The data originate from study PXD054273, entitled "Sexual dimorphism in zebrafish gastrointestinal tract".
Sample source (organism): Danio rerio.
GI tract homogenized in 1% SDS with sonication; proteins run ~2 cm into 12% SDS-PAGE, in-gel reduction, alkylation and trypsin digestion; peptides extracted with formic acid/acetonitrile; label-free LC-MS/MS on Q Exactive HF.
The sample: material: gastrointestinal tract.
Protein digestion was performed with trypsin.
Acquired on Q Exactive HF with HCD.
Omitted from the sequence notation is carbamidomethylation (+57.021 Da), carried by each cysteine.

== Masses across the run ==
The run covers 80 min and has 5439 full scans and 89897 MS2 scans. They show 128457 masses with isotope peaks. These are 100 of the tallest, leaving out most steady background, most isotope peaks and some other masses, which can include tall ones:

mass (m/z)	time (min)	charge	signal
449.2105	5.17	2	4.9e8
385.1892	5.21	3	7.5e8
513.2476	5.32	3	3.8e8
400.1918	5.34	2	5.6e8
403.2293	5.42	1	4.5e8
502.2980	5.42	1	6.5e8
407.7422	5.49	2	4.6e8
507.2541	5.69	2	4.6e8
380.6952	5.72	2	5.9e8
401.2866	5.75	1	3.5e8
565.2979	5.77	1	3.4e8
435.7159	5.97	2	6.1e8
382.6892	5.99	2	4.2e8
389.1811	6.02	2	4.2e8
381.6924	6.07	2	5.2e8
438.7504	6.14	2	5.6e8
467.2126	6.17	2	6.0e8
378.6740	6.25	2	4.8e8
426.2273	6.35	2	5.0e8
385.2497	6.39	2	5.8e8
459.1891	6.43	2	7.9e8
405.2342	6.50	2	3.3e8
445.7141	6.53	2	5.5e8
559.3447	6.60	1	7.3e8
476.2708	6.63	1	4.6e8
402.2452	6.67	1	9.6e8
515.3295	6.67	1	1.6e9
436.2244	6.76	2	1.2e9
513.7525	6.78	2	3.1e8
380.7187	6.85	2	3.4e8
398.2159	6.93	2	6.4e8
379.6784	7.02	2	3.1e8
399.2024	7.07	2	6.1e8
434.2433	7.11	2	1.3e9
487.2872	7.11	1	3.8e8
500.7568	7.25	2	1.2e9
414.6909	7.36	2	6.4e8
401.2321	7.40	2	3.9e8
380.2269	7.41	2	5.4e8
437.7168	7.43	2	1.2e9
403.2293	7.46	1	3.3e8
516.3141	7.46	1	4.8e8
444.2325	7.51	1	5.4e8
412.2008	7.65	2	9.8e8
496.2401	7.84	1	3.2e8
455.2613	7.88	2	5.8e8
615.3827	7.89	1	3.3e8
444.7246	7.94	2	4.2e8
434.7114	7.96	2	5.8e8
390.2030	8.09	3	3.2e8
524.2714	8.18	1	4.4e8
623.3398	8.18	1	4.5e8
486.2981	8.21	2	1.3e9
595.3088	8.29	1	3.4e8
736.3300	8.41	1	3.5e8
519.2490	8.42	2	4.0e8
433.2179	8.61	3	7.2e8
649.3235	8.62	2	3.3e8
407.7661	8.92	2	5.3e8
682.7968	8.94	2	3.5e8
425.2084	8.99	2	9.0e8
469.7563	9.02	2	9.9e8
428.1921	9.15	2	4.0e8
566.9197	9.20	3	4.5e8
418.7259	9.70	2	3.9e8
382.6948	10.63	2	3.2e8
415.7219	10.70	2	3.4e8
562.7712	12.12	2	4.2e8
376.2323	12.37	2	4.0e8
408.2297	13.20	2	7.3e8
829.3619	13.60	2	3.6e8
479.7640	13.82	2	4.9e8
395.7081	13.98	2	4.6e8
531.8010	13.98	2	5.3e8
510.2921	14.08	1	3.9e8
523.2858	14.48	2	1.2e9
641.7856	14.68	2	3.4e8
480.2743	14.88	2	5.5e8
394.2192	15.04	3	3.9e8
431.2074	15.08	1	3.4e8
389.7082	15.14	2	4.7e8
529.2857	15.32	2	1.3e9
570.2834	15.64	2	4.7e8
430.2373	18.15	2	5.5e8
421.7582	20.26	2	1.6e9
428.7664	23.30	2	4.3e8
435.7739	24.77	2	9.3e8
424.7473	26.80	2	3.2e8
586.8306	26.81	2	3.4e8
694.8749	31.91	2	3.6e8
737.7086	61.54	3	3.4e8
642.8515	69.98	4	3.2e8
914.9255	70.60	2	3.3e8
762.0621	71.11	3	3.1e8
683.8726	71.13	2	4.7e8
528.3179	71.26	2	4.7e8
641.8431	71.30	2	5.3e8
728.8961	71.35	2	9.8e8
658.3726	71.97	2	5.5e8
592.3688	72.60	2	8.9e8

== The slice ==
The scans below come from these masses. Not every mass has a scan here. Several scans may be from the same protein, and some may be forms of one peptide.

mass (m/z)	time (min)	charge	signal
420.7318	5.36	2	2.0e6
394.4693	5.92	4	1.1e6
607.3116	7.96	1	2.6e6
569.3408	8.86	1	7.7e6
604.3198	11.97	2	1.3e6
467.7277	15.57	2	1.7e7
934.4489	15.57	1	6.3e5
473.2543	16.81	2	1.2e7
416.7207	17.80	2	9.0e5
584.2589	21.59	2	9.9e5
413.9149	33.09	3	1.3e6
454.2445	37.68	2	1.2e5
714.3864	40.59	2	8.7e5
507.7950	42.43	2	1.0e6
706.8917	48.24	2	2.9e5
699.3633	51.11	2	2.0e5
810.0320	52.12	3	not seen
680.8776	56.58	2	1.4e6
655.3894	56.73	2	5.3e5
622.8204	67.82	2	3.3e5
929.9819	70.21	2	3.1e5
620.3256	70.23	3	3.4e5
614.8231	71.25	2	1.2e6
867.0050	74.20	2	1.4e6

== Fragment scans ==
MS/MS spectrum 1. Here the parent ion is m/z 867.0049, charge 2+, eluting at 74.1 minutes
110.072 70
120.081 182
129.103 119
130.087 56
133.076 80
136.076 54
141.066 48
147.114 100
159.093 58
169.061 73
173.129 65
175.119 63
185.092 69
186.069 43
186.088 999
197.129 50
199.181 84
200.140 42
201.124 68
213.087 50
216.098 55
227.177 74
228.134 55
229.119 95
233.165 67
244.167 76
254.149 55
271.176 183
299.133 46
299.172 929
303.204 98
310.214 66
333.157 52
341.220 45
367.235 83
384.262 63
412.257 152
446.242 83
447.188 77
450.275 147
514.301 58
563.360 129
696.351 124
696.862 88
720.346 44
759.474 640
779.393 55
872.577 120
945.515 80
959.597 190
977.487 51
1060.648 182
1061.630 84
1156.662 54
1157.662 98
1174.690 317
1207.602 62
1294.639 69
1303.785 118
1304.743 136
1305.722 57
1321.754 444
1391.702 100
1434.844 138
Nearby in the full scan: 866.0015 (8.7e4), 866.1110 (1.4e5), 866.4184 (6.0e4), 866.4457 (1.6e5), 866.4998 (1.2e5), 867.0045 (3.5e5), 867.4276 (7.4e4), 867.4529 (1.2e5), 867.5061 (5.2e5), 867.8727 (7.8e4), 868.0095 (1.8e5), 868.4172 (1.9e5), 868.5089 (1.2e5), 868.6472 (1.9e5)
Sequences that fit:
  ANIIFNTSLPVLFGVK | confident, 99%
Annotated peaks:
110.072 70 ?
120.081 182 imm. F
129.103 119 y_1-H2O
130.087 56 y_1-NH3
133.076 80 ?
136.076 54 ?
141.066 48 ?
147.114 100 y_1
159.093 58 ?
169.061 73 b_2-NH3
173.129 65 internal-SL-CO
175.119 63 ?
185.092 69 ?
186.069 43 ?
186.088 999 b_2
197.129 50 internal-PV
199.181 84 internal-II-CO
200.140 42 internal-NI-CO
201.124 68 internal-SL
213.087 50 ?
216.098 55 internal-NT
227.177 74 internal-II
228.134 55 internal-NI
229.119 95 ?
233.165 67 ?
244.167 76 ?
254.149 55 ?
271.176 183 a_3
299.133 46 ?
299.172 929 b_3
303.204 98 y_3
310.214 66 internal-LPV
333.157 52 ?
341.220 45 internal-NII
367.235 83 ?
384.262 63 a_4
412.257 152 b_4
446.242 83 ?
447.188 77 ?
450.275 147 y_4
514.301 58 ?
563.360 129 y_5
696.351 124 ?
696.862 88 ?
720.346 44 ?
759.474 640 y_7
779.393 55 ?
872.577 120 y_8
945.515 80 ?
959.597 190 y_9
977.487 51 ?
1060.648 182 y_10
1061.630 84 ?
1156.662 54 y_11-H2O
1157.662 98 y_11-NH3
1174.690 317 y_11
1207.602 62 ?
1294.639 69 ?
1303.785 118 ?
1304.743 136 y_12-NH3
1305.722 57 ?
1321.754 444 y_12
1391.702 100 ?
1434.844 138 y_13

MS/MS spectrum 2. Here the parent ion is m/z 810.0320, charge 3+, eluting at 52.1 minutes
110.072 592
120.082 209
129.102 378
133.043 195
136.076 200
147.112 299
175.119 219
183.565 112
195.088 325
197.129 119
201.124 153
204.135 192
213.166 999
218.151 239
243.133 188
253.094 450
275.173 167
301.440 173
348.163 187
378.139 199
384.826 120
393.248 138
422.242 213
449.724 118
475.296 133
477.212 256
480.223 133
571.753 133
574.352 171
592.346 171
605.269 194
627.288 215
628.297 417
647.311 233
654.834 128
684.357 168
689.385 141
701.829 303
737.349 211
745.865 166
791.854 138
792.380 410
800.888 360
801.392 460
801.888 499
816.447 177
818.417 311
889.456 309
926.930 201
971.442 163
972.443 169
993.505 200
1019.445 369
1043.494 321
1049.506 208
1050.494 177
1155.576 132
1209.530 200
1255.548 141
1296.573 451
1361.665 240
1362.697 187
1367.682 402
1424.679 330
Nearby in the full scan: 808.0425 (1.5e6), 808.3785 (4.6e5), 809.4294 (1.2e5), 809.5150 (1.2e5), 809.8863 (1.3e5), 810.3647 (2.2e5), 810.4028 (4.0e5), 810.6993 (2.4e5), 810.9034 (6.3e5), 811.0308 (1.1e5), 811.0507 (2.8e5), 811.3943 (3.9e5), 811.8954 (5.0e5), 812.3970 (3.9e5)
Sequences that fit:
  ATNSEKDCILSCCAEDVSAGLK | fairly confident, 90%
Annotated peaks:
110.072 592 ?
120.082 209 ?
129.102 378 y_1-H2O
133.043 195 imm. C(cam)
136.076 200 ?
147.112 299 y_1
175.119 219 ?
183.565 112 ?
195.088 325 ?
197.129 119 ?
201.124 153 ?
204.135 192 ?
213.166 999 ?
218.151 239 ?
243.133 188 ?
253.094 450 ?
275.173 167 ?
301.440 173 ?
348.163 187 ?
378.139 199 ?
384.826 120 ?
393.248 138 ?
422.242 213 ?
449.724 118 ?
475.296 133 y_5
477.212 256 ?
480.223 133 ?
571.753 133 ?
574.352 171 y_6
592.346 171 ?
605.269 194 y_11++
627.288 215 ?
628.297 417 ?
647.311 233 ?
654.834 128 ?
684.357 168 ?
689.385 141 y_7
701.829 303 ?
737.349 211 ?
745.865 166 ?
791.854 138 ?
792.380 410 ?
800.888 360 ?
801.392 460 y_8-NH3
801.888 499 ?
816.447 177 ?
818.417 311 y_8
889.456 309 y_9
926.930 201 ?
971.442 163 ?
972.443 169 ?
993.505 200 ?
1019.445 369 b_9
1043.494 321 ?
1049.506 208 y_10
1050.494 177 ?
1155.576 132 ?
1209.530 200 y_11
1255.548 141 ?
1296.573 451 y_12
1361.665 240 ?
1362.697 187 ?
1367.682 402 ?
1424.679 330 ?

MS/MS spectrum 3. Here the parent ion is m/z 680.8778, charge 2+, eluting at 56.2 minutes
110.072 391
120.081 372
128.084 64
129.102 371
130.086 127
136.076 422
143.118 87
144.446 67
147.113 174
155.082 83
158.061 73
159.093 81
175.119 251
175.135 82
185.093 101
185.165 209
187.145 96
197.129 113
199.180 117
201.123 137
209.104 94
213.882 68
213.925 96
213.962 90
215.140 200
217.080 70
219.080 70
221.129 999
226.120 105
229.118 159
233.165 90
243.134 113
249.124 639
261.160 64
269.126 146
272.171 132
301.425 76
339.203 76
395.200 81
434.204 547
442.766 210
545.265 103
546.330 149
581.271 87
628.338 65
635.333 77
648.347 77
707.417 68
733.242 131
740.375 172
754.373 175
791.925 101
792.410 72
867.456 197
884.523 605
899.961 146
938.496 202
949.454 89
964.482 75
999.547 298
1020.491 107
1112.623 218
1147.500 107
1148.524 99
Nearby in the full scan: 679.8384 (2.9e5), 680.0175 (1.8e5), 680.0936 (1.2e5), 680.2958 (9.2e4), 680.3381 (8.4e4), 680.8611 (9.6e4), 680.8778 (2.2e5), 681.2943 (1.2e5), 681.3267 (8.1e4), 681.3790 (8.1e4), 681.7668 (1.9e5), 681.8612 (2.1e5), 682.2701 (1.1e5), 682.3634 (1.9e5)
Sequences that fit:
  TFIDPQIIQSAK | fairly confident, 85%
  anything else | doubtful, 15%
Annotated peaks:
110.072 391 ?
120.081 372 imm. F
128.084 64 ?
129.102 371 y_1-H2O
130.086 127 y_1-NH3
136.076 422 ?
143.118 87 ?
144.446 67 ?
147.113 174 y_1
155.082 83 ?
158.061 73 ?
159.093 81 ?
175.119 251 ?
175.135 82 ?
185.093 101 ?
185.165 209 ?
187.145 96 ?
197.129 113 ?
199.180 117 ?
201.123 137 y_2-NH3
209.104 94 ?
213.882 68 ?
213.925 96 ?
213.962 90 ?
215.140 200 ?
217.080 70 ?
219.080 70 ?
221.129 999 a_2
226.120 105 ?
229.118 159 ?
233.165 90 ?
243.134 113 ?
249.124 639 b_2
261.160 64 ?
269.126 146 ?
272.171 132 ?
301.425 76 ?
339.203 76 internal-PQI
395.200 81 ?
434.204 547 ?
442.766 210 y_8++
545.265 103 ?
546.330 149 y_5
581.271 87 ?
628.338 65 ?
635.333 77 ?
648.347 77 ?
707.417 68 ?
733.242 131 ?
740.375 172 ?
754.373 175 ?
791.925 101 ?
792.410 72 ?
867.456 197 ?
884.523 605 y_8
899.961 146 ?
938.496 202 ?
949.454 89 ?
964.482 75 ?
999.547 298 y_9
1020.491 107 ?
1112.623 218 ?
1147.500 107 ?
1148.524 99 ?

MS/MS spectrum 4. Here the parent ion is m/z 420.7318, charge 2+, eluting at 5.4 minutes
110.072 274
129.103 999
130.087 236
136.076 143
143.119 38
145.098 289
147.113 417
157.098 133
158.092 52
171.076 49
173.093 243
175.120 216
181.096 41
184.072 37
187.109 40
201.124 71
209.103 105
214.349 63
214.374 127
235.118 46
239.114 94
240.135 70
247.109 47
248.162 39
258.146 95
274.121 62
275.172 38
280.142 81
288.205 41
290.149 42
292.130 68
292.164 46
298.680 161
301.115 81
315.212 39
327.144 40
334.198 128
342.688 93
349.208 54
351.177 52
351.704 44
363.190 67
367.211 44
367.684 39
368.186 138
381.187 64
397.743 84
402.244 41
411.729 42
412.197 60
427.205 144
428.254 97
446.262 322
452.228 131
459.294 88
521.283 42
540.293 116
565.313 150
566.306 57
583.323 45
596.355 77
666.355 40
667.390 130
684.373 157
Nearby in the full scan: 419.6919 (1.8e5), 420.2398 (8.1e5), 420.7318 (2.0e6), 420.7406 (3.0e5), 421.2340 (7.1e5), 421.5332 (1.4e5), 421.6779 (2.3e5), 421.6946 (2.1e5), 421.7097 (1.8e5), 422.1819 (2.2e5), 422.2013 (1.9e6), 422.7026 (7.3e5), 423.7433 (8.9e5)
Sequences that fit:
  GVTHPTTK | fairly confident, 95%
Annotated peaks:
110.072 274 imm. H
129.103 999 a_2
130.087 236 y_1-NH3
136.076 143 ?
143.119 38 ?
145.098 289 ?
147.113 417 y_1
157.098 133 b_2
158.092 52 ?
171.076 49 ?
173.093 243 ?
175.120 216 ?
181.096 41 ?
184.072 37 ?
187.109 40 ?
201.124 71 internal-VT
209.103 105 ?
214.349 63 ?
214.374 127 ?
235.118 46 internal-HP
239.114 94 internal-TH
240.135 70 b_3-H2O
247.109 47 ?
248.162 39 y_2
258.146 95 b_3
274.121 62 ?
275.172 38 ?
280.142 81 ?
288.205 41 ?
290.149 42 ?
292.130 68 ?
292.164 46 y_5++
298.680 161 ?
301.115 81 ?
315.212 39 ?
327.144 40 ?
334.198 128 ?
342.688 93 y_6++
349.208 54 y_3
351.177 52 ?
351.704 44 ?
363.190 67 ?
367.211 44 ?
367.684 39 ?
368.186 138 ?
381.187 64 ?
397.743 84 ?
402.244 41 ?
411.729 42 precursor-H2O++
412.197 60 ?
427.205 144 ?
428.254 97 y_4-H2O
446.262 322 y_4
452.228 131 ?
459.294 88 ?
521.283 42 ?
540.293 116 ?
565.313 150 y_5-H2O
566.306 57 ?
583.323 45 y_5
596.355 77 ?
666.355 40 y_6-H2O
667.390 130 ?
684.373 157 y_6
Looks chimeric with: TAAHAIQK (2+), giving b_2 173.093, y_2 275.172, b_4 381.187, b_5 452.228, y_4 459.294, y_5 596.355, y_6 667.390

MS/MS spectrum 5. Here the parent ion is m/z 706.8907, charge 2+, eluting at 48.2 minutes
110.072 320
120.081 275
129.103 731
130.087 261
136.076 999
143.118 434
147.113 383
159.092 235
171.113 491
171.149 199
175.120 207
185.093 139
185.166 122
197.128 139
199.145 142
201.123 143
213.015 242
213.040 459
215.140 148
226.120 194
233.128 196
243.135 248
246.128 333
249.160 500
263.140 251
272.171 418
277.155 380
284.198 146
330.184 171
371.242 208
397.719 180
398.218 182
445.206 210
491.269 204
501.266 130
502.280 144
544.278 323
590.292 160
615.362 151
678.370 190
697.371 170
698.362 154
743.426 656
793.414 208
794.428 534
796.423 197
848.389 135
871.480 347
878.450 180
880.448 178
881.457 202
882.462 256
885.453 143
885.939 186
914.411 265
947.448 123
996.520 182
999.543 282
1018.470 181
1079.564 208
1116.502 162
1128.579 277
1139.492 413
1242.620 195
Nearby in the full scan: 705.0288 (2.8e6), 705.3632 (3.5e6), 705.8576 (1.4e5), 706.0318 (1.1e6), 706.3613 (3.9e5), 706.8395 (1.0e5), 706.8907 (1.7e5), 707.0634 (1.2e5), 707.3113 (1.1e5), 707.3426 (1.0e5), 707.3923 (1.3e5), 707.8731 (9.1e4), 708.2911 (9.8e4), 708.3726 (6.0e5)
Sequences that fit:
  VALEQQGALMVPR isolated at M+1 | confident, 99%
Annotated peaks:
110.072 320 ?
120.081 275 ?
129.103 731 ?
130.087 261 ?
136.076 999 ?
143.118 434 a_2
147.113 383 ?
159.092 235 ?
171.113 491 b_2
171.149 199 ?
175.120 207 y_1
185.093 139 ?
185.166 122 ?
197.128 139 ?
199.145 142 ?
201.123 143 ?
213.015 242 ?
213.040 459 ?
215.140 148 ?
226.120 194 ?
233.128 196 ?
243.135 248 ?
246.128 333 ?
249.160 500 ?
263.140 251 ?
272.171 418 y_2
277.155 380 ?
284.198 146 b_3
330.184 171 ?
371.242 208 y_3
397.719 180 ?
398.218 182 ?
445.206 210 ?
491.269 204 ?
501.266 130 ?
502.280 144 y_4
544.278 323 ?
590.292 160 ?
615.362 151 y_5
678.370 190 ?
697.371 170 precursor-H2O++
698.362 154 ?
743.426 656 y_7
793.414 208 ?
794.428 534 ?
796.423 197 ?
848.389 135 ?
871.480 347 y_8
878.450 180 ?
880.448 178 ?
881.457 202 ?
882.462 256 ?
885.453 143 ?
885.939 186 ?
914.411 265 ?
947.448 123 ?
996.520 182 ?
999.543 282 y_9
1018.470 181 ?
1079.564 208 ?
1116.502 162 ?
1128.579 277 y_10
1139.492 413 ?
1242.620 195 ?

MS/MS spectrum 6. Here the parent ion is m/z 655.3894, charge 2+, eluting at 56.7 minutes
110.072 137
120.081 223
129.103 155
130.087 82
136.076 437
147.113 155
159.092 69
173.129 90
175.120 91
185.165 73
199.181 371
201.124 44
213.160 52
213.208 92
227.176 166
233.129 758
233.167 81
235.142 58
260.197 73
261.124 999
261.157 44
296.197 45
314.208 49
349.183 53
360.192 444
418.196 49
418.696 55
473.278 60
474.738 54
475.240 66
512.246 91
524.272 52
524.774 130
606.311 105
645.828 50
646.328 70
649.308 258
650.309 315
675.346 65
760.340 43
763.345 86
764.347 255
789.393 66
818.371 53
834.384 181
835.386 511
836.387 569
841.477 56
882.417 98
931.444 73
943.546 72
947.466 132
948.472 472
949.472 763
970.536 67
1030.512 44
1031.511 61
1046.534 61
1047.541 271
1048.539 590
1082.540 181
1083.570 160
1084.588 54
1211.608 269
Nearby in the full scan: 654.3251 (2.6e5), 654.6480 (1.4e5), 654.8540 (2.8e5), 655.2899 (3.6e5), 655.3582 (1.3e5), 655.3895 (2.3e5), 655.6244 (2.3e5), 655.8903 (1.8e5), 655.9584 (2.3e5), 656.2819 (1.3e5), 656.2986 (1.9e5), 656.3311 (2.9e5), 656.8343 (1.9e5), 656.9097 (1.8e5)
Sequences that fit:
  LIIENIEQPIK | tentative, 55%
  LIIENIEQPLK | doubtful, 35%
Annotated peaks, assuming the first:
110.072 137 ?
120.081 223 ?
129.103 155 y_1-H2O
130.087 82 y_1-NH3
136.076 437 ?
147.113 155 y_1
159.092 69 ?
173.129 90 ?
175.120 91 ?
185.165 73 ?
199.181 371 a_2
201.124 44 ?
213.160 52 ?
213.208 92 ?
227.176 166 b_2
233.129 758 ?
233.167 81 ?
235.142 58 ?
260.197 73 y_2
261.124 999 ?
261.157 44 ?
296.197 45 ?
314.208 49 ?
349.183 53 ?
360.192 444 ?
418.196 49 ?
418.696 55 ?
473.278 60 ?
474.738 54 ?
475.240 66 ?
512.246 91 ?
524.272 52 ?
524.774 130 ?
606.311 105 ?
645.828 50 ?
646.328 70 ?
649.308 258 ?
650.309 315 ?
675.346 65 ?
760.340 43 ?
763.345 86 ?
764.347 255 ?
789.393 66 ?
818.371 53 ?
834.384 181 ?
835.386 511 ?
836.387 569 ?
841.477 56 y_7
882.417 98 ?
931.444 73 ?
943.546 72 ?
947.466 132 ?
948.472 472 ?
949.472 763 ?
970.536 67 y_8
1030.512 44 ?
1031.511 61 ?
1046.534 61 ?
1047.541 271 ?
1048.539 590 ?
1082.540 181 ?
1083.570 160 ?
1084.588 54 ?
1211.608 269 ?

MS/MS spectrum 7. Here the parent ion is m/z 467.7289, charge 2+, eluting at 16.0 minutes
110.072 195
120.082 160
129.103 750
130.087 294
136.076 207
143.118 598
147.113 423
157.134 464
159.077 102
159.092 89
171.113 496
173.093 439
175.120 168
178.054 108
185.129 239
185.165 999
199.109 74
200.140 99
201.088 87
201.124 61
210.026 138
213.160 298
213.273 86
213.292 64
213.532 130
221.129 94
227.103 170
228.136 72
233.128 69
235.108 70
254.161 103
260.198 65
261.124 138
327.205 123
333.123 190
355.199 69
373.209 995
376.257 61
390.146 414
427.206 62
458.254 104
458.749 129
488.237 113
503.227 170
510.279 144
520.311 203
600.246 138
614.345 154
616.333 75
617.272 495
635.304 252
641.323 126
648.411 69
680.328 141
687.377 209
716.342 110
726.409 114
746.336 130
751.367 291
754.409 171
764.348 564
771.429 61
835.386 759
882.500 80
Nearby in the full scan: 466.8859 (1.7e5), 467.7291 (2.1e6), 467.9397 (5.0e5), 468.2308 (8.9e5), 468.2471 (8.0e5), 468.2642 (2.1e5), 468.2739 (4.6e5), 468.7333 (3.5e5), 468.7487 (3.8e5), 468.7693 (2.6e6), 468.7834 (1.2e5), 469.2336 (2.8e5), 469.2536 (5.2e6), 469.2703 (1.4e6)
Sequences that fit:
  VAEFDPEK | confident, 99%
Annotated peaks:
110.072 195 ?
120.082 160 imm. F
129.103 750 y_1-H2O
130.087 294 y_1-NH3
136.076 207 ?
143.118 598 a_2
147.113 423 y_1
157.134 464 ?
159.077 102 ?
159.092 89 ?
171.113 496 b_2
173.093 439 ?
175.120 168 ?
178.054 108 ?
185.129 239 ?
185.165 999 ?
199.109 74 ?
200.140 99 ?
201.088 87 ?
201.124 61 ?
210.026 138 ?
213.160 298 ?
213.273 86 ?
213.292 64 ?
213.532 130 ?
221.129 94 ?
227.103 170 ?
228.136 72 ?
233.128 69 ?
235.108 70 ?
254.161 103 ?
260.198 65 ?
261.124 138 ?
327.205 123 ?
333.123 190 ?
355.199 69 y_3-H2O
373.209 995 y_3
376.257 61 ?
390.146 414 ?
427.206 62 ?
458.254 104 ?
458.749 129 ?
488.237 113 y_4
503.227 170 ?
510.279 144 ?
520.311 203 ?
600.246 138 ?
614.345 154 ?
616.333 75 ?
617.272 495 ?
635.304 252 y_5
641.323 126 ?
648.411 69 ?
680.328 141 ?
687.377 209 ?
716.342 110 ?
726.409 114 ?
746.336 130 y_6-H2O
751.367 291 ?
754.409 171 ?
764.348 564 y_6
771.429 61 ?
835.386 759 y_7
882.500 80 ?
Looks chimeric with: RPQQMIKPYLK (3+), giving b_2 254.161, y_2 260.198, b_4 510.279, y_4 520.311, b_5 641.323, y_5 648.411, b_6 754.409, b_7 882.500

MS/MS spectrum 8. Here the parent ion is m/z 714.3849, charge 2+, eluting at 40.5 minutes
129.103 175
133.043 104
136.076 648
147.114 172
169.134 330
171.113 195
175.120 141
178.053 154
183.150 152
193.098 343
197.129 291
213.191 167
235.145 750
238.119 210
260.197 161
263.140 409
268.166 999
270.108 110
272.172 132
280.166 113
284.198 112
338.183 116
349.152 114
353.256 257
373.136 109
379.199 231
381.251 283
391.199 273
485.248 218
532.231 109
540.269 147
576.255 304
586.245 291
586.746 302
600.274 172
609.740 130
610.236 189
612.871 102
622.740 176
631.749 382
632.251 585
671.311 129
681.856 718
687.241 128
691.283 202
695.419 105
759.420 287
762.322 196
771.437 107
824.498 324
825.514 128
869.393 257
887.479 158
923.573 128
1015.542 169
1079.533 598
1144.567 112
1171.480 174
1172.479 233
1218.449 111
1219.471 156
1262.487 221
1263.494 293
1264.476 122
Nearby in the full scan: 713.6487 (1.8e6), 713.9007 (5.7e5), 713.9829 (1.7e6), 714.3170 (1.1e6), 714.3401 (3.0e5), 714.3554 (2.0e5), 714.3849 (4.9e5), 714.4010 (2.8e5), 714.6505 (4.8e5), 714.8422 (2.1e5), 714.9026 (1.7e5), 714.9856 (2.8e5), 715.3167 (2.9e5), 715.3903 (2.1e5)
Sequences that fit:
  VALEQQGALM[Oxidation]VPR | fairly confident, 90%
Annotated peaks:
129.103 175 ?
133.043 104 ?
136.076 648 ?
147.114 172 ?
169.134 330 ?
171.113 195 b_2
175.120 141 y_1
178.053 154 ?
183.150 152 ?
193.098 343 ?
197.129 291 ?
213.191 167 ?
235.145 750 ?
238.119 210 ?
260.197 161 ?
263.140 409 ?
268.166 999 ?
270.108 110 ?
272.172 132 y_2
280.166 113 ?
284.198 112 b_3
338.183 116 ?
349.152 114 ?
353.256 257 ?
373.136 109 ?
379.199 231 ?
381.251 283 ?
391.199 273 ?
485.248 218 ?
532.231 109 ?
540.269 147 ?
576.255 304 ?
586.245 291 ?
586.746 302 ?
600.274 172 ?
609.740 130 ?
610.236 189 ?
612.871 102 ?
622.740 176 ?
631.749 382 ?
632.251 585 ?
671.311 129 ?
681.856 718 ?
687.241 128 ?
691.283 202 ?
695.419 105 y_7-CH4SO
759.420 287 y_7
762.322 196 ?
771.437 107 ?
824.498 324 ?
825.514 128 ?
869.393 257 ?
887.479 158 y_8
923.573 128 ?
1015.542 169 y_9
1079.533 598 ?
1144.567 112 ?
1171.480 174 ?
1172.479 233 ?
1218.449 111 ?
1219.471 156 ?
1262.487 221 ?
1263.494 293 ?
1264.476 122 ?

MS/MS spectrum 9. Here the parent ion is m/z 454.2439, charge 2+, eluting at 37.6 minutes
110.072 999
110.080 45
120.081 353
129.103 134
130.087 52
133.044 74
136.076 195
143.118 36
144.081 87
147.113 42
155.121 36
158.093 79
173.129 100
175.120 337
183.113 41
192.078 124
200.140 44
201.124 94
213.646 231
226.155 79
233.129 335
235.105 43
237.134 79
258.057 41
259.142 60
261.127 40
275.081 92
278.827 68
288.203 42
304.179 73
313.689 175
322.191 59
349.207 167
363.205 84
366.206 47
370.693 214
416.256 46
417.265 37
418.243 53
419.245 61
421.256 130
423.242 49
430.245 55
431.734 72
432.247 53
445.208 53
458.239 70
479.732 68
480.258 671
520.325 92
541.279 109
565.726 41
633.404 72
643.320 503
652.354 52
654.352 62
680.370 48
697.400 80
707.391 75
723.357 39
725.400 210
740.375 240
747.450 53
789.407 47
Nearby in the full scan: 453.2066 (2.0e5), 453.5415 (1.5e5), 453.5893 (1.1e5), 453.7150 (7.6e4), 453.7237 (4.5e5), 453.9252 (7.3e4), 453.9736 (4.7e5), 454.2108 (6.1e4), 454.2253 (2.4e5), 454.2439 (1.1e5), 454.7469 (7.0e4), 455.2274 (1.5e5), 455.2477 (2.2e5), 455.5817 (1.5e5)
Sequences that fit:
  CNLVVFR | confident, 99%
Annotated peaks:
110.072 999 ?
110.080 45 ?
120.081 353 imm. F
129.103 134 ?
130.087 52 ?
133.044 74 a_1
136.076 195 ?
143.118 36 ?
144.081 87 ?
147.113 42 ?
155.121 36 ?
158.093 79 y_1-NH3
173.129 100 ?
175.120 337 y_1
183.113 41 ?
192.078 124 ?
200.140 44 ?
201.124 94 ?
213.646 231 ?
226.155 79 ?
233.129 335 ?
235.105 43 ?
237.134 79 ?
258.057 41 b_2-NH3
259.142 60 ?
261.127 40 ?
275.081 92 b_2
278.827 68 ?
288.203 42 ?
304.179 73 y_2-H2O
313.689 175 ?
322.191 59 y_2
349.207 167 ?
363.205 84 ?
366.206 47 ?
370.693 214 ?
416.256 46 ?
417.265 37 ?
418.243 53 ?
419.245 61 ?
421.256 130 y_3
423.242 49 ?
430.245 55 ?
431.734 72 ?
432.247 53 ?
445.208 53 ?
458.239 70 ?
479.732 68 ?
480.258 671 ?
520.325 92 y_4
541.279 109 ?
565.726 41 ?
633.404 72 y_5
643.320 503 ?
652.354 52 ?
654.352 62 ?
680.370 48 ?
697.400 80 ?
707.391 75 ?
723.357 39 ?
725.400 210 ?
740.375 240 ?
747.450 53 y_6
789.407 47 ?

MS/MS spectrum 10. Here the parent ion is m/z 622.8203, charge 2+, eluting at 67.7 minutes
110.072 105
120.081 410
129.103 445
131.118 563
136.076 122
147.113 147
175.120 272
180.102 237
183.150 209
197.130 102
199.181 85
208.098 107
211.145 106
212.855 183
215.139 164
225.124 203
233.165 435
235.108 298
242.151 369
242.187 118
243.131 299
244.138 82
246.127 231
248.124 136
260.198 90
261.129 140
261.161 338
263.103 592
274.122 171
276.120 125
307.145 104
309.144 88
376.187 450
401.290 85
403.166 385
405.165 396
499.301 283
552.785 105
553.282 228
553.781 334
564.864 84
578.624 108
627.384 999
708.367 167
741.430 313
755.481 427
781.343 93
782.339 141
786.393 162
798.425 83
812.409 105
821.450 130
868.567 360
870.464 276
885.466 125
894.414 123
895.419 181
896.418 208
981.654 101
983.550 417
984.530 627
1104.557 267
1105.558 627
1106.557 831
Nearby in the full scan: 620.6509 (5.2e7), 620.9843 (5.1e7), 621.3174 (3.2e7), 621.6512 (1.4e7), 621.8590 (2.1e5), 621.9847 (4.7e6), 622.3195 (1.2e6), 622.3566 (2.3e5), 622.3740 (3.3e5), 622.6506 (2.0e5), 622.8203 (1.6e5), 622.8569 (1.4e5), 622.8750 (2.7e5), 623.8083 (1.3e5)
Sequences that fit:
  IM[Oxidation]YLSDAFLR | fairly confident, 90%
Annotated peaks:
110.072 105 ?
120.081 410 imm. F
129.103 445 ?
131.118 563 ?
136.076 122 imm. Y
147.113 147 ?
175.120 272 y_1
180.102 237 ?
183.150 209 ?
197.130 102 b_2-CH4SO
199.181 85 ?
208.098 107 ?
211.145 106 ?
212.855 183 ?
215.139 164 ?
225.124 203 ?
233.165 435 ?
235.108 298 ?
242.151 369 ?
242.187 118 ?
243.131 299 ?
244.138 82 ?
246.127 231 ?
248.124 136 ?
260.198 90 ?
261.129 140 b_2
261.161 338 ?
263.103 592 ?
274.122 171 ?
276.120 125 ?
307.145 104 ?
309.144 88 ?
376.187 450 ?
401.290 85 ?
403.166 385 ?
405.165 396 ?
499.301 283 ?
552.785 105 ?
553.282 228 ?
553.781 334 ?
564.864 84 ?
578.624 108 ?
627.384 999 ?
708.367 167 y_6
741.430 313 ?
755.481 427 ?
781.343 93 ?
782.339 141 ?
786.393 162 ?
798.425 83 ?
812.409 105 ?
821.450 130 y_7
868.567 360 ?
870.464 276 ?
885.466 125 ?
894.414 123 ?
895.419 181 ?
896.418 208 ?
981.654 101 ?
983.550 417 ?
984.530 627 y_8
1104.557 267 ?
1105.558 627 ?
1106.557 831 ?
Looks chimeric with: DFLLKPELLR (2+), giving b_2 263.103, b_3 376.187, y_3 401.290, y_5 627.384, y_6 755.481, y_7 868.567, y_8 981.654

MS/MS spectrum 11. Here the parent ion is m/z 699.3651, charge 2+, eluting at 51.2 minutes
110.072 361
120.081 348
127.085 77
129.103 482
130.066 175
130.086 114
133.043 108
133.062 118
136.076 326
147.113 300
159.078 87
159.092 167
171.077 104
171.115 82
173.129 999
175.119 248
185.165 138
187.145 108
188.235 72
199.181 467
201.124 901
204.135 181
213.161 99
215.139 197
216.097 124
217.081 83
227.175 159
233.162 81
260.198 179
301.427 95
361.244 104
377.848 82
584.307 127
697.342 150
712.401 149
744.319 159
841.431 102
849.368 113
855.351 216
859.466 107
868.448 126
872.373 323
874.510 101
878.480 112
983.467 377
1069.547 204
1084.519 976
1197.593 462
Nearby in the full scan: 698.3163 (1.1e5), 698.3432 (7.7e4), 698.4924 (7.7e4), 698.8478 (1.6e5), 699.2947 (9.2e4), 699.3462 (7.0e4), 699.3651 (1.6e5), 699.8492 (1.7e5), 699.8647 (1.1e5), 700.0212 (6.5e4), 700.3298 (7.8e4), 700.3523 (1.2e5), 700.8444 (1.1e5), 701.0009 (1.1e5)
Sequences that fit:
  SLLTDNTYETLK | fairly confident, 90%
Annotated peaks:
110.072 361 ?
120.081 348 ?
127.085 77 ?
129.103 482 y_1-H2O
130.066 175 ?
130.086 114 y_1-NH3
133.043 108 ?
133.062 118 ?
136.076 326 imm. Y
147.113 300 y_1
159.078 87 ?
159.092 167 ?
171.077 104 ?
171.115 82 ?
173.129 999 a_2
175.119 248 ?
185.165 138 ?
187.145 108 internal-LT-CO
188.235 72 ?
199.181 467 internal-LL-CO
201.124 901 b_2
204.135 181 ?
213.161 99 ?
215.139 197 internal-LT
216.097 124 internal-NT
217.081 83 internal-TD
227.175 159 internal-LL
233.162 81 ?
260.198 179 y_2
301.427 95 ?
361.244 104 y_3
377.848 82 ?
584.307 127 ?
697.342 150 ?
712.401 149 ?
744.319 159 ?
841.431 102 ?
849.368 113 ?
855.351 216 ?
859.466 107 ?
868.448 126 y_7
872.373 323 ?
874.510 101 ?
878.480 112 ?
983.467 377 y_8
1069.547 204 ?
1084.519 976 y_9
1197.593 462 y_10

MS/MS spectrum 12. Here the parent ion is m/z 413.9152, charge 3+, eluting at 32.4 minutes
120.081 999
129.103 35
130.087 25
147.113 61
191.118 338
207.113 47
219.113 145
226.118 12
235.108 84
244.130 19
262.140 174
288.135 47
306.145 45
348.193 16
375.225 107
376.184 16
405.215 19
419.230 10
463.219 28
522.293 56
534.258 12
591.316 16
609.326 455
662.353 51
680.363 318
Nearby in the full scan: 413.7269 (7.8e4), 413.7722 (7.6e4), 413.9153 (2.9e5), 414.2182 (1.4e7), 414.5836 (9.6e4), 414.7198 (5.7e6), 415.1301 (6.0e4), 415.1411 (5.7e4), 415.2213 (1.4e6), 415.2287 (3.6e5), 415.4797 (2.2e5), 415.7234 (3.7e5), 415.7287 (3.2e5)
Sequences that fit:
  KPGPSVSDLIVK | tentative, 60%
  anything else | tentative, 40%
Annotated peaks:
120.081 999 ?
129.103 35 y_1-H2O
130.087 25 y_1-NH3
147.113 61 y_1
191.118 338 ?
207.113 47 ?
219.113 145 ?
226.118 12 ?
235.108 84 ?
244.130 19 ?
262.140 174 ?
288.135 47 ?
306.145 45 ?
348.193 16 ?
375.225 107 ?
376.184 16 b_8-NH3++
405.215 19 ?
419.230 10 ?
463.219 28 ?
522.293 56 ?
534.258 12 ?
591.316 16 ?
609.326 455 ?
662.353 51 ?
680.363 318 ?

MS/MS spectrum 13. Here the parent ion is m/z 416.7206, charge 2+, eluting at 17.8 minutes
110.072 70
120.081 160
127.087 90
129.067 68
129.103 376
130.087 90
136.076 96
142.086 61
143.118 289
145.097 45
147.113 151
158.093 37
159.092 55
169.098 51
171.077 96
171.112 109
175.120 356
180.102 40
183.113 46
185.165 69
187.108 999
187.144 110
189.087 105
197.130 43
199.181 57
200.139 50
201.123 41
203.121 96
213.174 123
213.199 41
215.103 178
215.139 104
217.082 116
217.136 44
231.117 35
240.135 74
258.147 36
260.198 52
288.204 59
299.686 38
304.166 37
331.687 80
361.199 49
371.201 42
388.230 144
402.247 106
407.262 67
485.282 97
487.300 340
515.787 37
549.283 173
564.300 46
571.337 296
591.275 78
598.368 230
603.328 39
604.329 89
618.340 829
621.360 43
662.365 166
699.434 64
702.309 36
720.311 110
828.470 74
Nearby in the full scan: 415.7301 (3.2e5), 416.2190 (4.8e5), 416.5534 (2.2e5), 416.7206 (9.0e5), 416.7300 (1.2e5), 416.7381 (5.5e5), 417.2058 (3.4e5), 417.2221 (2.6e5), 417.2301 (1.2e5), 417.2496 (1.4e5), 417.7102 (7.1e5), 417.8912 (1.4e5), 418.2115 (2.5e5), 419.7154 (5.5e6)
Sequences that fit:
  DVMVNVR | leaning, 65%
  anything else | doubtful, 35%
Annotated peaks:
110.072 70 ?
120.081 160 ?
127.087 90 ?
129.067 68 ?
129.103 376 ?
130.087 90 ?
136.076 96 ?
142.086 61 ?
143.118 289 ?
145.097 45 ?
147.113 151 ?
158.093 37 y_1-NH3
159.092 55 ?
169.098 51 ?
171.077 96 ?
171.112 109 ?
175.120 356 y_1
180.102 40 ?
183.113 46 ?
185.165 69 ?
187.108 999 a_2
187.144 110 ?
189.087 105 ?
197.130 43 ?
199.181 57 ?
200.139 50 ?
201.123 41 ?
203.121 96 ?
213.174 123 ?
213.199 41 ?
215.103 178 b_2
215.139 104 ?
217.082 116 ?
217.136 44 ?
231.117 35 ?
240.135 74 ?
258.147 36 ?
260.198 52 ?
288.204 59 ?
299.686 38 ?
304.166 37 ?
331.687 80 ?
361.199 49 ?
371.201 42 y_3-NH3
388.230 144 y_3
402.247 106 ?
407.262 67 ?
485.282 97 ?
487.300 340 y_4
515.787 37 ?
549.283 173 ?
564.300 46 ?
571.337 296 ?
591.275 78 ?
598.368 230 ?
603.328 39 ?
604.329 89 ?
618.340 829 y_5
621.360 43 ?
662.365 166 ?
699.434 64 ?
702.309 36 ?
720.311 110 ?
828.470 74 ?

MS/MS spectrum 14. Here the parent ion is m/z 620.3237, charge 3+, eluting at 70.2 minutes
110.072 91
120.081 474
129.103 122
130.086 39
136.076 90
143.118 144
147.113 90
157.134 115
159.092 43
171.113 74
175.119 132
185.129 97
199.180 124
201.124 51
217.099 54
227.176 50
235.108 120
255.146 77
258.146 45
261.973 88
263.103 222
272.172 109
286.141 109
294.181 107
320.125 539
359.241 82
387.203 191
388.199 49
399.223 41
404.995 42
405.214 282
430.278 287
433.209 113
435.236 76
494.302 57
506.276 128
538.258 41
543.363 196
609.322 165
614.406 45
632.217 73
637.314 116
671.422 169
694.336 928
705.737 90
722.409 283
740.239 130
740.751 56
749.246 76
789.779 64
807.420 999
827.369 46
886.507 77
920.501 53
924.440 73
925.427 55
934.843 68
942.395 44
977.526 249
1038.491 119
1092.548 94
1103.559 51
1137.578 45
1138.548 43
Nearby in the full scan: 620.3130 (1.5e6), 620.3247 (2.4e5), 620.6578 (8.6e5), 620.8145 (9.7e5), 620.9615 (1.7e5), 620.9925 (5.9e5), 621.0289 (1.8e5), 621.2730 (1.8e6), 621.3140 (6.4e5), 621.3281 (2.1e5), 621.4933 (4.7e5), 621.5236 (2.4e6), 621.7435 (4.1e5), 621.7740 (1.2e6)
Sequences that fit:
  IATGHELSDNVLDTVFK | confident, 99%
Annotated peaks:
110.072 91 imm. H
120.081 474 imm. F
129.103 122 y_1-H2O
130.086 39 y_1-NH3
136.076 90 ?
143.118 144 ?
147.113 90 y_1
157.134 115 a_2
159.092 43 ?
171.113 74 ?
175.119 132 ?
185.129 97 b_2
199.180 124 ?
201.124 51 ?
217.099 54 ?
227.176 50 ?
235.108 120 ?
255.146 77 ?
258.146 45 ?
261.973 88 ?
263.103 222 ?
272.172 109 ?
286.141 109 ?
294.181 107 y_2
320.125 539 ?
359.241 82 ?
387.203 191 ?
388.199 49 ?
399.223 41 ?
404.995 42 ?
405.214 282 b_8++
430.278 287 ?
433.209 113 ?
435.236 76 ?
494.302 57 y_4
506.276 128 ?
538.258 41 ?
543.363 196 ?
609.322 165 y_5
614.406 45 ?
632.217 73 ?
637.314 116 ?
671.422 169 ?
694.336 928 ?
705.737 90 ?
722.409 283 y_6
740.239 130 ?
740.751 56 ?
749.246 76 ?
789.779 64 ?
807.420 999 ?
827.369 46 ?
886.507 77 ?
920.501 53 ?
924.440 73 b_9
925.427 55 ?
934.843 68 ?
942.395 44 ?
977.526 249 ?
1038.491 119 b_10
1092.548 94 ?
1103.559 51 ?
1137.578 45 y_10
1138.548 43 ?

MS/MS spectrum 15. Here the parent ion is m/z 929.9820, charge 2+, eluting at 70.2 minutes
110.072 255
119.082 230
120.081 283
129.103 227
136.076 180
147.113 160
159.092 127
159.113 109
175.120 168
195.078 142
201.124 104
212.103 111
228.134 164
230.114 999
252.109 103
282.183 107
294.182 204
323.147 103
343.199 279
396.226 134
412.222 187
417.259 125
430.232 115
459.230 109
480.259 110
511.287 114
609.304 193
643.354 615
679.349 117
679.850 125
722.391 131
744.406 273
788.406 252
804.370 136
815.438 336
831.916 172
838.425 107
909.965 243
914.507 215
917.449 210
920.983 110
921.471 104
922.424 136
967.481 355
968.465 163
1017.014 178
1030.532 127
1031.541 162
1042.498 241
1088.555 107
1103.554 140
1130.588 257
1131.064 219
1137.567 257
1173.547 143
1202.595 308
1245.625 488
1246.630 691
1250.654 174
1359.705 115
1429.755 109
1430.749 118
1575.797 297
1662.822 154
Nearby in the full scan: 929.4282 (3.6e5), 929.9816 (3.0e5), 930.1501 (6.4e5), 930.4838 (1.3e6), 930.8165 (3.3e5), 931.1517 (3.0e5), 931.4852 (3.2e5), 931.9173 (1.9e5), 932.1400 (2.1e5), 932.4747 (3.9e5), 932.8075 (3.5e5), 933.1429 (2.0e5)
Sequences that fit:
  IATGHELSDNVLDTVFK | fairly confident, 85%
  anything else | doubtful, 15%
Annotated peaks:
110.072 255 imm. H
119.082 230 ?
120.081 283 imm. F
129.103 227 y_1-H2O
136.076 180 ?
147.113 160 y_1
159.092 127 ?
159.113 109 ?
175.120 168 ?
195.078 142 ?
201.124 104 ?
212.103 111 ?
228.134 164 ?
230.114 999 ?
252.109 103 ?
282.183 107 ?
294.182 204 y_2
323.147 103 ?
343.199 279 b_4
396.226 134 ?
412.222 187 ?
417.259 125 ?
430.232 115 ?
459.230 109 ?
480.259 110 b_5
511.287 114 ?
609.304 193 b_6
643.354 615 ?
679.349 117 ?
679.850 125 ?
722.391 131 b_7
744.406 273 ?
788.406 252 ?
804.370 136 ?
815.438 336 ?
831.916 172 ?
838.425 107 ?
909.965 243 ?
914.507 215 ?
917.449 210 ?
920.983 110 precursor-H2O++
921.471 104 precursor-NH3++
922.424 136 ?
967.481 355 ?
968.465 163 ?
1017.014 178 ?
1030.532 127 ?
1031.541 162 ?
1042.498 241 ?
1088.555 107 ?
1103.554 140 ?
1130.588 257 ?
1131.064 219 ?
1137.567 257 b_11
1173.547 143 ?
1202.595 308 ?
1245.625 488 ?
1246.630 691 ?
1250.654 174 b_12
1359.705 115 ?
1429.755 109 ?
1430.749 118 ?
1575.797 297 ?
1662.822 154 ?

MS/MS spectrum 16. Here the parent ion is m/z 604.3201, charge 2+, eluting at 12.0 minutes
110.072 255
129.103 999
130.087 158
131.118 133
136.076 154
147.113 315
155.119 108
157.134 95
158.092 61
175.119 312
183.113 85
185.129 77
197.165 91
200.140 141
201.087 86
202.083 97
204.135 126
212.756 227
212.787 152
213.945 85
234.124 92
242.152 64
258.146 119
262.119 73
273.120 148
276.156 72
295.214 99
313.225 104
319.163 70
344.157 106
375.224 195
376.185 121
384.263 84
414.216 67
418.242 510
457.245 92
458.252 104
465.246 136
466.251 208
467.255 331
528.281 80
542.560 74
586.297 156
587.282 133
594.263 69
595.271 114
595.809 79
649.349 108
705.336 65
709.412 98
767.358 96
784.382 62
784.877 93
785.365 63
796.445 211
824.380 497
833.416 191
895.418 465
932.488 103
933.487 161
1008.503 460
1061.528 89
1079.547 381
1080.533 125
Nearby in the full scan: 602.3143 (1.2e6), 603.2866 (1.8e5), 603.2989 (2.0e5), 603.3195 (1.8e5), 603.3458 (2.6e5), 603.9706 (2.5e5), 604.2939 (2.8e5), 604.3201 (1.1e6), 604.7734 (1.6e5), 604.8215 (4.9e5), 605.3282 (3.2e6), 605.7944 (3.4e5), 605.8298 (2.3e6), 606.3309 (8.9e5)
Sequences that fit:
  KALAGGGYDVEK | confident, 99%
Annotated peaks:
110.072 255 ?
129.103 999 y_1-H2O
130.087 158 y_1-NH3
131.118 133 ?
136.076 154 imm. Y
147.113 315 y_1
155.119 108 ?
157.134 95 ?
158.092 61 ?
175.119 312 ?
183.113 85 b_2-NH3
185.129 77 ?
197.165 91 ?
200.140 141 b_2
201.087 86 ?
202.083 97 ?
204.135 126 ?
212.756 227 ?
212.787 152 ?
213.945 85 ?
234.124 92 ?
242.152 64 internal-LAG
258.146 119 y_2-H2O
262.119 73 ?
273.120 148 ?
276.156 72 y_2
295.214 99 b_3-H2O
313.225 104 b_3
319.163 70 ?
344.157 106 ?
375.224 195 y_3
376.185 121 ?
384.263 84 b_4
414.216 67 ?
418.242 510 ?
457.245 92 ?
458.252 104 ?
465.246 136 ?
466.251 208 ?
467.255 331 ?
528.281 80 ?
542.560 74 ?
586.297 156 ?
587.282 133 ?
594.263 69 ?
595.271 114 ?
595.809 79 precursor-NH3++
649.349 108 ?
705.336 65 ?
709.412 98 ?
767.358 96 y_7
784.382 62 ?
784.877 93 ?
785.365 63 ?
796.445 211 ?
824.380 497 y_8
833.416 191 b_9
895.418 465 y_9
932.488 103 b_10
933.487 161 ?
1008.503 460 y_10
1061.528 89 b_11
1079.547 381 y_11
1080.533 125 ?

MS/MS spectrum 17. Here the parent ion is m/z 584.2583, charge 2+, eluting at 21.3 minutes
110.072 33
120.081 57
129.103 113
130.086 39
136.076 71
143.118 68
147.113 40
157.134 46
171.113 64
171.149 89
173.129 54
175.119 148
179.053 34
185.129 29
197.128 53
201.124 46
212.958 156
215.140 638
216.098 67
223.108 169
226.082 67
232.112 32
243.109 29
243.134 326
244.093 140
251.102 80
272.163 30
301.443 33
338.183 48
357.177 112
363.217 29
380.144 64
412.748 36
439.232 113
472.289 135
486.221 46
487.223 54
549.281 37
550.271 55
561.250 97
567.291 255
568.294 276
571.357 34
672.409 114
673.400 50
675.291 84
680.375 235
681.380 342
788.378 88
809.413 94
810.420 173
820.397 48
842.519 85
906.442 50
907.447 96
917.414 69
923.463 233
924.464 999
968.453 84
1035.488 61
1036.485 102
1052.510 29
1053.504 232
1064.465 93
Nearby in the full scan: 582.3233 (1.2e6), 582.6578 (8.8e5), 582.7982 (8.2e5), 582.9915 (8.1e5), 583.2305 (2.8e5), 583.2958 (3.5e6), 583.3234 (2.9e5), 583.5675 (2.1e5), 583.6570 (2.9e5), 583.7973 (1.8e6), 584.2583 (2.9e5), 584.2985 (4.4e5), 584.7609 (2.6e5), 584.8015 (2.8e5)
Sequences that fit:
  SYELNPECR | fairly confident, 90%
Annotated peaks:
110.072 33 ?
120.081 57 ?
129.103 113 ?
130.086 39 ?
136.076 71 imm. Y
143.118 68 ?
147.113 40 ?
157.134 46 ?
171.113 64 ?
171.149 89 ?
173.129 54 ?
175.119 148 y_1
179.053 34 ?
185.129 29 ?
197.128 53 ?
201.124 46 ?
212.958 156 ?
215.140 638 ?
216.098 67 ?
223.108 169 a_2
226.082 67 ?
232.112 32 ?
243.109 29 ?
243.134 326 ?
244.093 140 ?
251.102 80 b_2
272.163 30 ?
301.443 33 ?
338.183 48 ?
357.177 112 ?
363.217 29 ?
380.144 64 b_3
412.748 36 ?
439.232 113 ?
472.289 135 ?
486.221 46 ?
487.223 54 ?
549.281 37 ?
550.271 55 ?
561.250 97 y_4
567.291 255 ?
568.294 276 ?
571.357 34 ?
672.409 114 ?
673.400 50 ?
675.291 84 y_5
680.375 235 ?
681.380 342 ?
788.378 88 y_6
809.413 94 ?
810.420 173 ?
820.397 48 ?
842.519 85 ?
906.442 50 ?
907.447 96 ?
917.414 69 y_7
923.463 233 ?
924.464 999 ?
968.453 84 ?
1035.488 61 ?
1036.485 102 ?
1052.510 29 ?
1053.504 232 ?
1064.465 93 ?

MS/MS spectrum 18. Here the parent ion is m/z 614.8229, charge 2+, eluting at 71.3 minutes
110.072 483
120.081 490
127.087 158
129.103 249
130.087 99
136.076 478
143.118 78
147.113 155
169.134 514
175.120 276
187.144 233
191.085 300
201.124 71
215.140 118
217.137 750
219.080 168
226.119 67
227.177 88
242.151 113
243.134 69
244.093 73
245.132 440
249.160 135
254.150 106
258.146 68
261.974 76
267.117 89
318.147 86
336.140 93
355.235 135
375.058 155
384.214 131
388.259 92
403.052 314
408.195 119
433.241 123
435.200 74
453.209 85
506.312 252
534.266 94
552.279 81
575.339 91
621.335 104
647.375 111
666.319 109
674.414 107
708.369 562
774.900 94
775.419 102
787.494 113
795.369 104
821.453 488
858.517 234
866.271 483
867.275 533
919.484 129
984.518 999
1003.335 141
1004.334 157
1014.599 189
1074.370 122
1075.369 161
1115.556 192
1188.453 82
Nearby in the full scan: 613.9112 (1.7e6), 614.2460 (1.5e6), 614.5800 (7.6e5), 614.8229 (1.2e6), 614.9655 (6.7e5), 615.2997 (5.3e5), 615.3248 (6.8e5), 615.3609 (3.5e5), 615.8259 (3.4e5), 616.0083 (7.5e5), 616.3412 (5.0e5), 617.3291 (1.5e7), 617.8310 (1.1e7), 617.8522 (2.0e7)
Against scan 10, the neutral mass is about 15.99 Da lighter. Shared peaks include that scan's y_1, y_6, y_7 and y_8. Shifted by that mass: that scan's b_2 to 245.132.
Sequences that fit:
  IMYLSDAFLR | confident, 99%
Annotated peaks:
110.072 483 ?
120.081 490 imm. F
127.087 158 ?
129.103 249 ?
130.087 99 ?
136.076 478 imm. Y
143.118 78 ?
147.113 155 ?
169.134 514 ?
175.120 276 y_1
187.144 233 ?
191.085 300 ?
201.124 71 ?
215.140 118 ?
217.137 750 a_2
219.080 168 ?
226.119 67 ?
227.177 88 ?
242.151 113 ?
243.134 69 ?
244.093 73 ?
245.132 440 b_2
249.160 135 ?
254.150 106 ?
258.146 68 ?
261.974 76 ?
267.117 89 ?
318.147 86 ?
336.140 93 ?
355.235 135 ?
375.058 155 ?
384.214 131 ?
388.259 92 ?
403.052 314 ?
408.195 119 b_3
433.241 123 ?
435.200 74 ?
453.209 85 ?
506.312 252 y_4
534.266 94 ?
552.279 81 ?
575.339 91 ?
621.335 104 y_5
647.375 111 ?
666.319 109 ?
674.414 107 ?
708.369 562 y_6
774.900 94 ?
775.419 102 ?
787.494 113 ?
795.369 104 ?
821.453 488 y_7
858.517 234 ?
866.271 483 ?
867.275 533 ?
919.484 129 ?
984.518 999 y_8
1003.335 141 ?
1004.334 157 ?
1014.599 189 ?
1074.370 122 ?
1075.369 161 ?
1115.556 192 y_9
1188.453 82 ?
Looks chimeric with: HDLSVNEEGSQTISAQK (3+), giving y_1 147.113, y_4 433.241, b_4 453.209, b_5 552.279, y_6 647.375, b_6 666.319, b_7 795.369, y_9 919.484

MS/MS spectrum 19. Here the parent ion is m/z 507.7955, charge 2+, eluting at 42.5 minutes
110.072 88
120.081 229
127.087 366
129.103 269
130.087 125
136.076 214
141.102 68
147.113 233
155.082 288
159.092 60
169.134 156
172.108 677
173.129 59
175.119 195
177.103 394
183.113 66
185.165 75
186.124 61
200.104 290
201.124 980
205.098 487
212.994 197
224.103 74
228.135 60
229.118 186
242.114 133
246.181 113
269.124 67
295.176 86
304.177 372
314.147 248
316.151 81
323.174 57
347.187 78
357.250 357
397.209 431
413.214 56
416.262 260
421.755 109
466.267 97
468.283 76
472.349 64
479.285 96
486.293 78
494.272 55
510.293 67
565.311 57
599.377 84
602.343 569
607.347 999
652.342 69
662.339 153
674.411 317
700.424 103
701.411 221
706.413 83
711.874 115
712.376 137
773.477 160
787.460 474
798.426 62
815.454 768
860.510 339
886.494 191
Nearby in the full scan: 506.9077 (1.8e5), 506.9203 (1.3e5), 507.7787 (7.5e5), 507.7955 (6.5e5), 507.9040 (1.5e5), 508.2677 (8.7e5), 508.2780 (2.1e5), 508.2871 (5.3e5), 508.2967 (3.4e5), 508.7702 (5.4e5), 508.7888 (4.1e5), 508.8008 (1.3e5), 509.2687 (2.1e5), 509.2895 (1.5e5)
Sequences that fit:
  GPSVSDLIVK | confident, 99%
Annotated peaks:
110.072 88 ?
120.081 229 ?
127.087 366 a_2
129.103 269 y_1-H2O
130.087 125 y_1-NH3
136.076 214 ?
141.102 68 ?
147.113 233 y_1
155.082 288 b_2
159.092 60 ?
169.134 156 ?
172.108 677 ?
173.129 59 ?
175.119 195 ?
177.103 394 ?
183.113 66 ?
185.165 75 ?
186.124 61 ?
200.104 290 ?
201.124 980 ?
205.098 487 ?
212.994 197 ?
224.103 74 b_3-H2O
228.135 60 ?
229.118 186 ?
242.114 133 b_3
246.181 113 y_2
269.124 67 ?
295.176 86 ?
304.177 372 ?
314.147 248 ?
316.151 81 ?
323.174 57 b_4-H2O
347.187 78 ?
357.250 357 ?
397.209 431 ?
413.214 56 ?
416.262 260 ?
421.755 109 y_8-H2O++
466.267 97 ?
468.283 76 ?
472.349 64 y_4
479.285 96 y_9++
486.293 78 ?
494.272 55 ?
510.293 67 ?
565.311 57 ?
599.377 84 ?
602.343 569 ?
607.347 999 ?
652.342 69 ?
662.339 153 ?
674.411 317 y_6
700.424 103 ?
701.411 221 ?
706.413 83 ?
711.874 115 ?
712.376 137 ?
773.477 160 y_7
787.460 474 ?
798.426 62 ?
815.454 768 ?
860.510 339 y_8
886.494 191 ?

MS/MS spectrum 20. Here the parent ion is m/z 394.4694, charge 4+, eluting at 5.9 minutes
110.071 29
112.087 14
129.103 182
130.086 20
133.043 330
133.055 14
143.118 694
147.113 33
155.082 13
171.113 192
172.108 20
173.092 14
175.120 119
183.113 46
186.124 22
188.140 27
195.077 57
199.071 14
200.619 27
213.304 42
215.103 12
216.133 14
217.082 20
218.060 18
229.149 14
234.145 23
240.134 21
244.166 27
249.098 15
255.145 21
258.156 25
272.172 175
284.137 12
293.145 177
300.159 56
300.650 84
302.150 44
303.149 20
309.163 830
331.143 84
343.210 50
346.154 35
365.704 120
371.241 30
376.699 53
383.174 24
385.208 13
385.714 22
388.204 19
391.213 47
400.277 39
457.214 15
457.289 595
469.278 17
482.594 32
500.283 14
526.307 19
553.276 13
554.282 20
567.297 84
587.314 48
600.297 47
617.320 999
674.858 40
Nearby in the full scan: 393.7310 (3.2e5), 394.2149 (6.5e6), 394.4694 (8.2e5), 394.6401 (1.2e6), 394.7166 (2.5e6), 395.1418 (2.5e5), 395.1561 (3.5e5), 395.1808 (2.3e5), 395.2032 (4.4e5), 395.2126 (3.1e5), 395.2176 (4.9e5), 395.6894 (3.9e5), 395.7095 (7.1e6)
Sequences that fit:
  KPSKPSRPDTHPAR isolated at M+1 | doubtful, 35%
  anything else | leaning, 65%
Annotated peaks:
110.071 29 imm. H
112.087 14 imm. R-NH3
129.103 182 ?
130.086 20 ?
133.043 330 ?
133.055 14 ?
143.118 694 ?
147.113 33 ?
155.082 13 ?
171.113 192 ?
172.108 20 y_3++
173.092 14 ?
175.120 119 y_1
183.113 46 ?
186.124 22 ?
188.140 27 ?
195.077 57 ?
199.071 14 ?
200.619 27 ?
213.304 42 ?
215.103 12 ?
216.133 14 ?
217.082 20 ?
218.060 18 ?
229.149 14 ?
234.145 23 ?
240.134 21 ?
244.166 27 ?
249.098 15 ?
255.145 21 ?
258.156 25 ?
272.172 175 ?
284.137 12 ?
293.145 177 ?
300.159 56 ?
300.650 84 ?
302.150 44 ?
303.149 20 ?
309.163 830 ?
331.143 84 ?
343.210 50 y_3
346.154 35 ?
365.704 120 ?
371.241 30 ?
376.699 53 ?
383.174 24 ?
385.208 13 ?
385.714 22 ?
388.204 19 ?
391.213 47 ?
400.277 39 ?
457.214 15 ?
457.289 595 ?
469.278 17 ?
482.594 32 y_13+++
500.283 14 ?
526.307 19 ?
553.276 13 ?
554.282 20 ?
567.297 84 y_10++
587.314 48 ?
600.297 47 ?
617.320 999 ?
674.858 40 y_12++

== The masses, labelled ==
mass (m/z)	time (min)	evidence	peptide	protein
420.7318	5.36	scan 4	GVTHPTTK	mansc1
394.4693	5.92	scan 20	KPSKPSRPDTHPAR isolated at M+1 (only a guess)	mansc1, if the peptide is right
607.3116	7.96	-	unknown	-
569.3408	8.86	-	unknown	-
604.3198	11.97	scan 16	KALAGGGYDVEK	histh1l1
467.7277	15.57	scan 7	VAEFDPEK	sqor
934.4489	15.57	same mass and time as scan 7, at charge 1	VAEFDPEK	sqor
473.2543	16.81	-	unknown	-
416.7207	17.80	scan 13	DVMVNVR (uncertain)	mansc1, if the peptide is right
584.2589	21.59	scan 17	SYELNPECR	a2m2h
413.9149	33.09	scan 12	KPGPSVSDLIVK (uncertain)	histh1l1, if the peptide is right
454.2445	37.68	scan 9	CNLVVFR	mansc1
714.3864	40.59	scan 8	VALEQQGALM[Oxidation]VPR	mansc1
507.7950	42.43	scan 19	GPSVSDLIVK	histh1l1
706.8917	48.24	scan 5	VALEQQGALMVPR isolated at M+1	mansc1
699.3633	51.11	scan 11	SLLTDNTYETLK	a variant or close relative of a2m2h
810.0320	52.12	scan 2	ATNSEKDCILSCCAEDVSAGLK	mansc1
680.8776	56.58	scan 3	TFIDPQIIQSAK	a2m2h
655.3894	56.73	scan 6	LIIENIEQPIK (I or L uncertain)	a2m2h
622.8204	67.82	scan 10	IM[Oxidation]YLSDAFLR	sqor
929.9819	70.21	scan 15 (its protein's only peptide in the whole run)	IATGHELSDNVLDTVFK	micu2 (rests on one peptide)
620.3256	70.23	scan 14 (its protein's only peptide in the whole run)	IATGHELSDNVLDTVFK	micu2 (rests on one peptide)
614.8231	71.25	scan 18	IMYLSDAFLR	sqor
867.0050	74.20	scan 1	ANIIFNTSLPVLFGVK	sqor

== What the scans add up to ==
- Scans 1, 7, 10 and 18: 3 peptides of Sulfide:quinone oxidoreductase, mitochondrial (sqor, F1QYT2). These scans cover residues 150-157, 240-249 and 257-272 of its 483 residues.
- Scans 2, 4, 5, 8 and 9: 4 peptides of MANSC domain-containing protein 1 isoform X1 (mansc1, A0A8M2BGF9). These scans cover residues 42-83 and 120-127 of its 451 residues. Scans 13 and 20 may belong here too.
- Scans 3, 6, 11 and 17: 4 peptides of Alpha-2-macroglobulin (a2m2h, A0A8M1QLT2) or of its close relatives.
- Scans 16 and 19: 2 peptides of Histone H1 (histh1l1, Q568D0). These scans cover residues 27-36 and 54-65 of its 201 residues. Scan 12 may belong here too.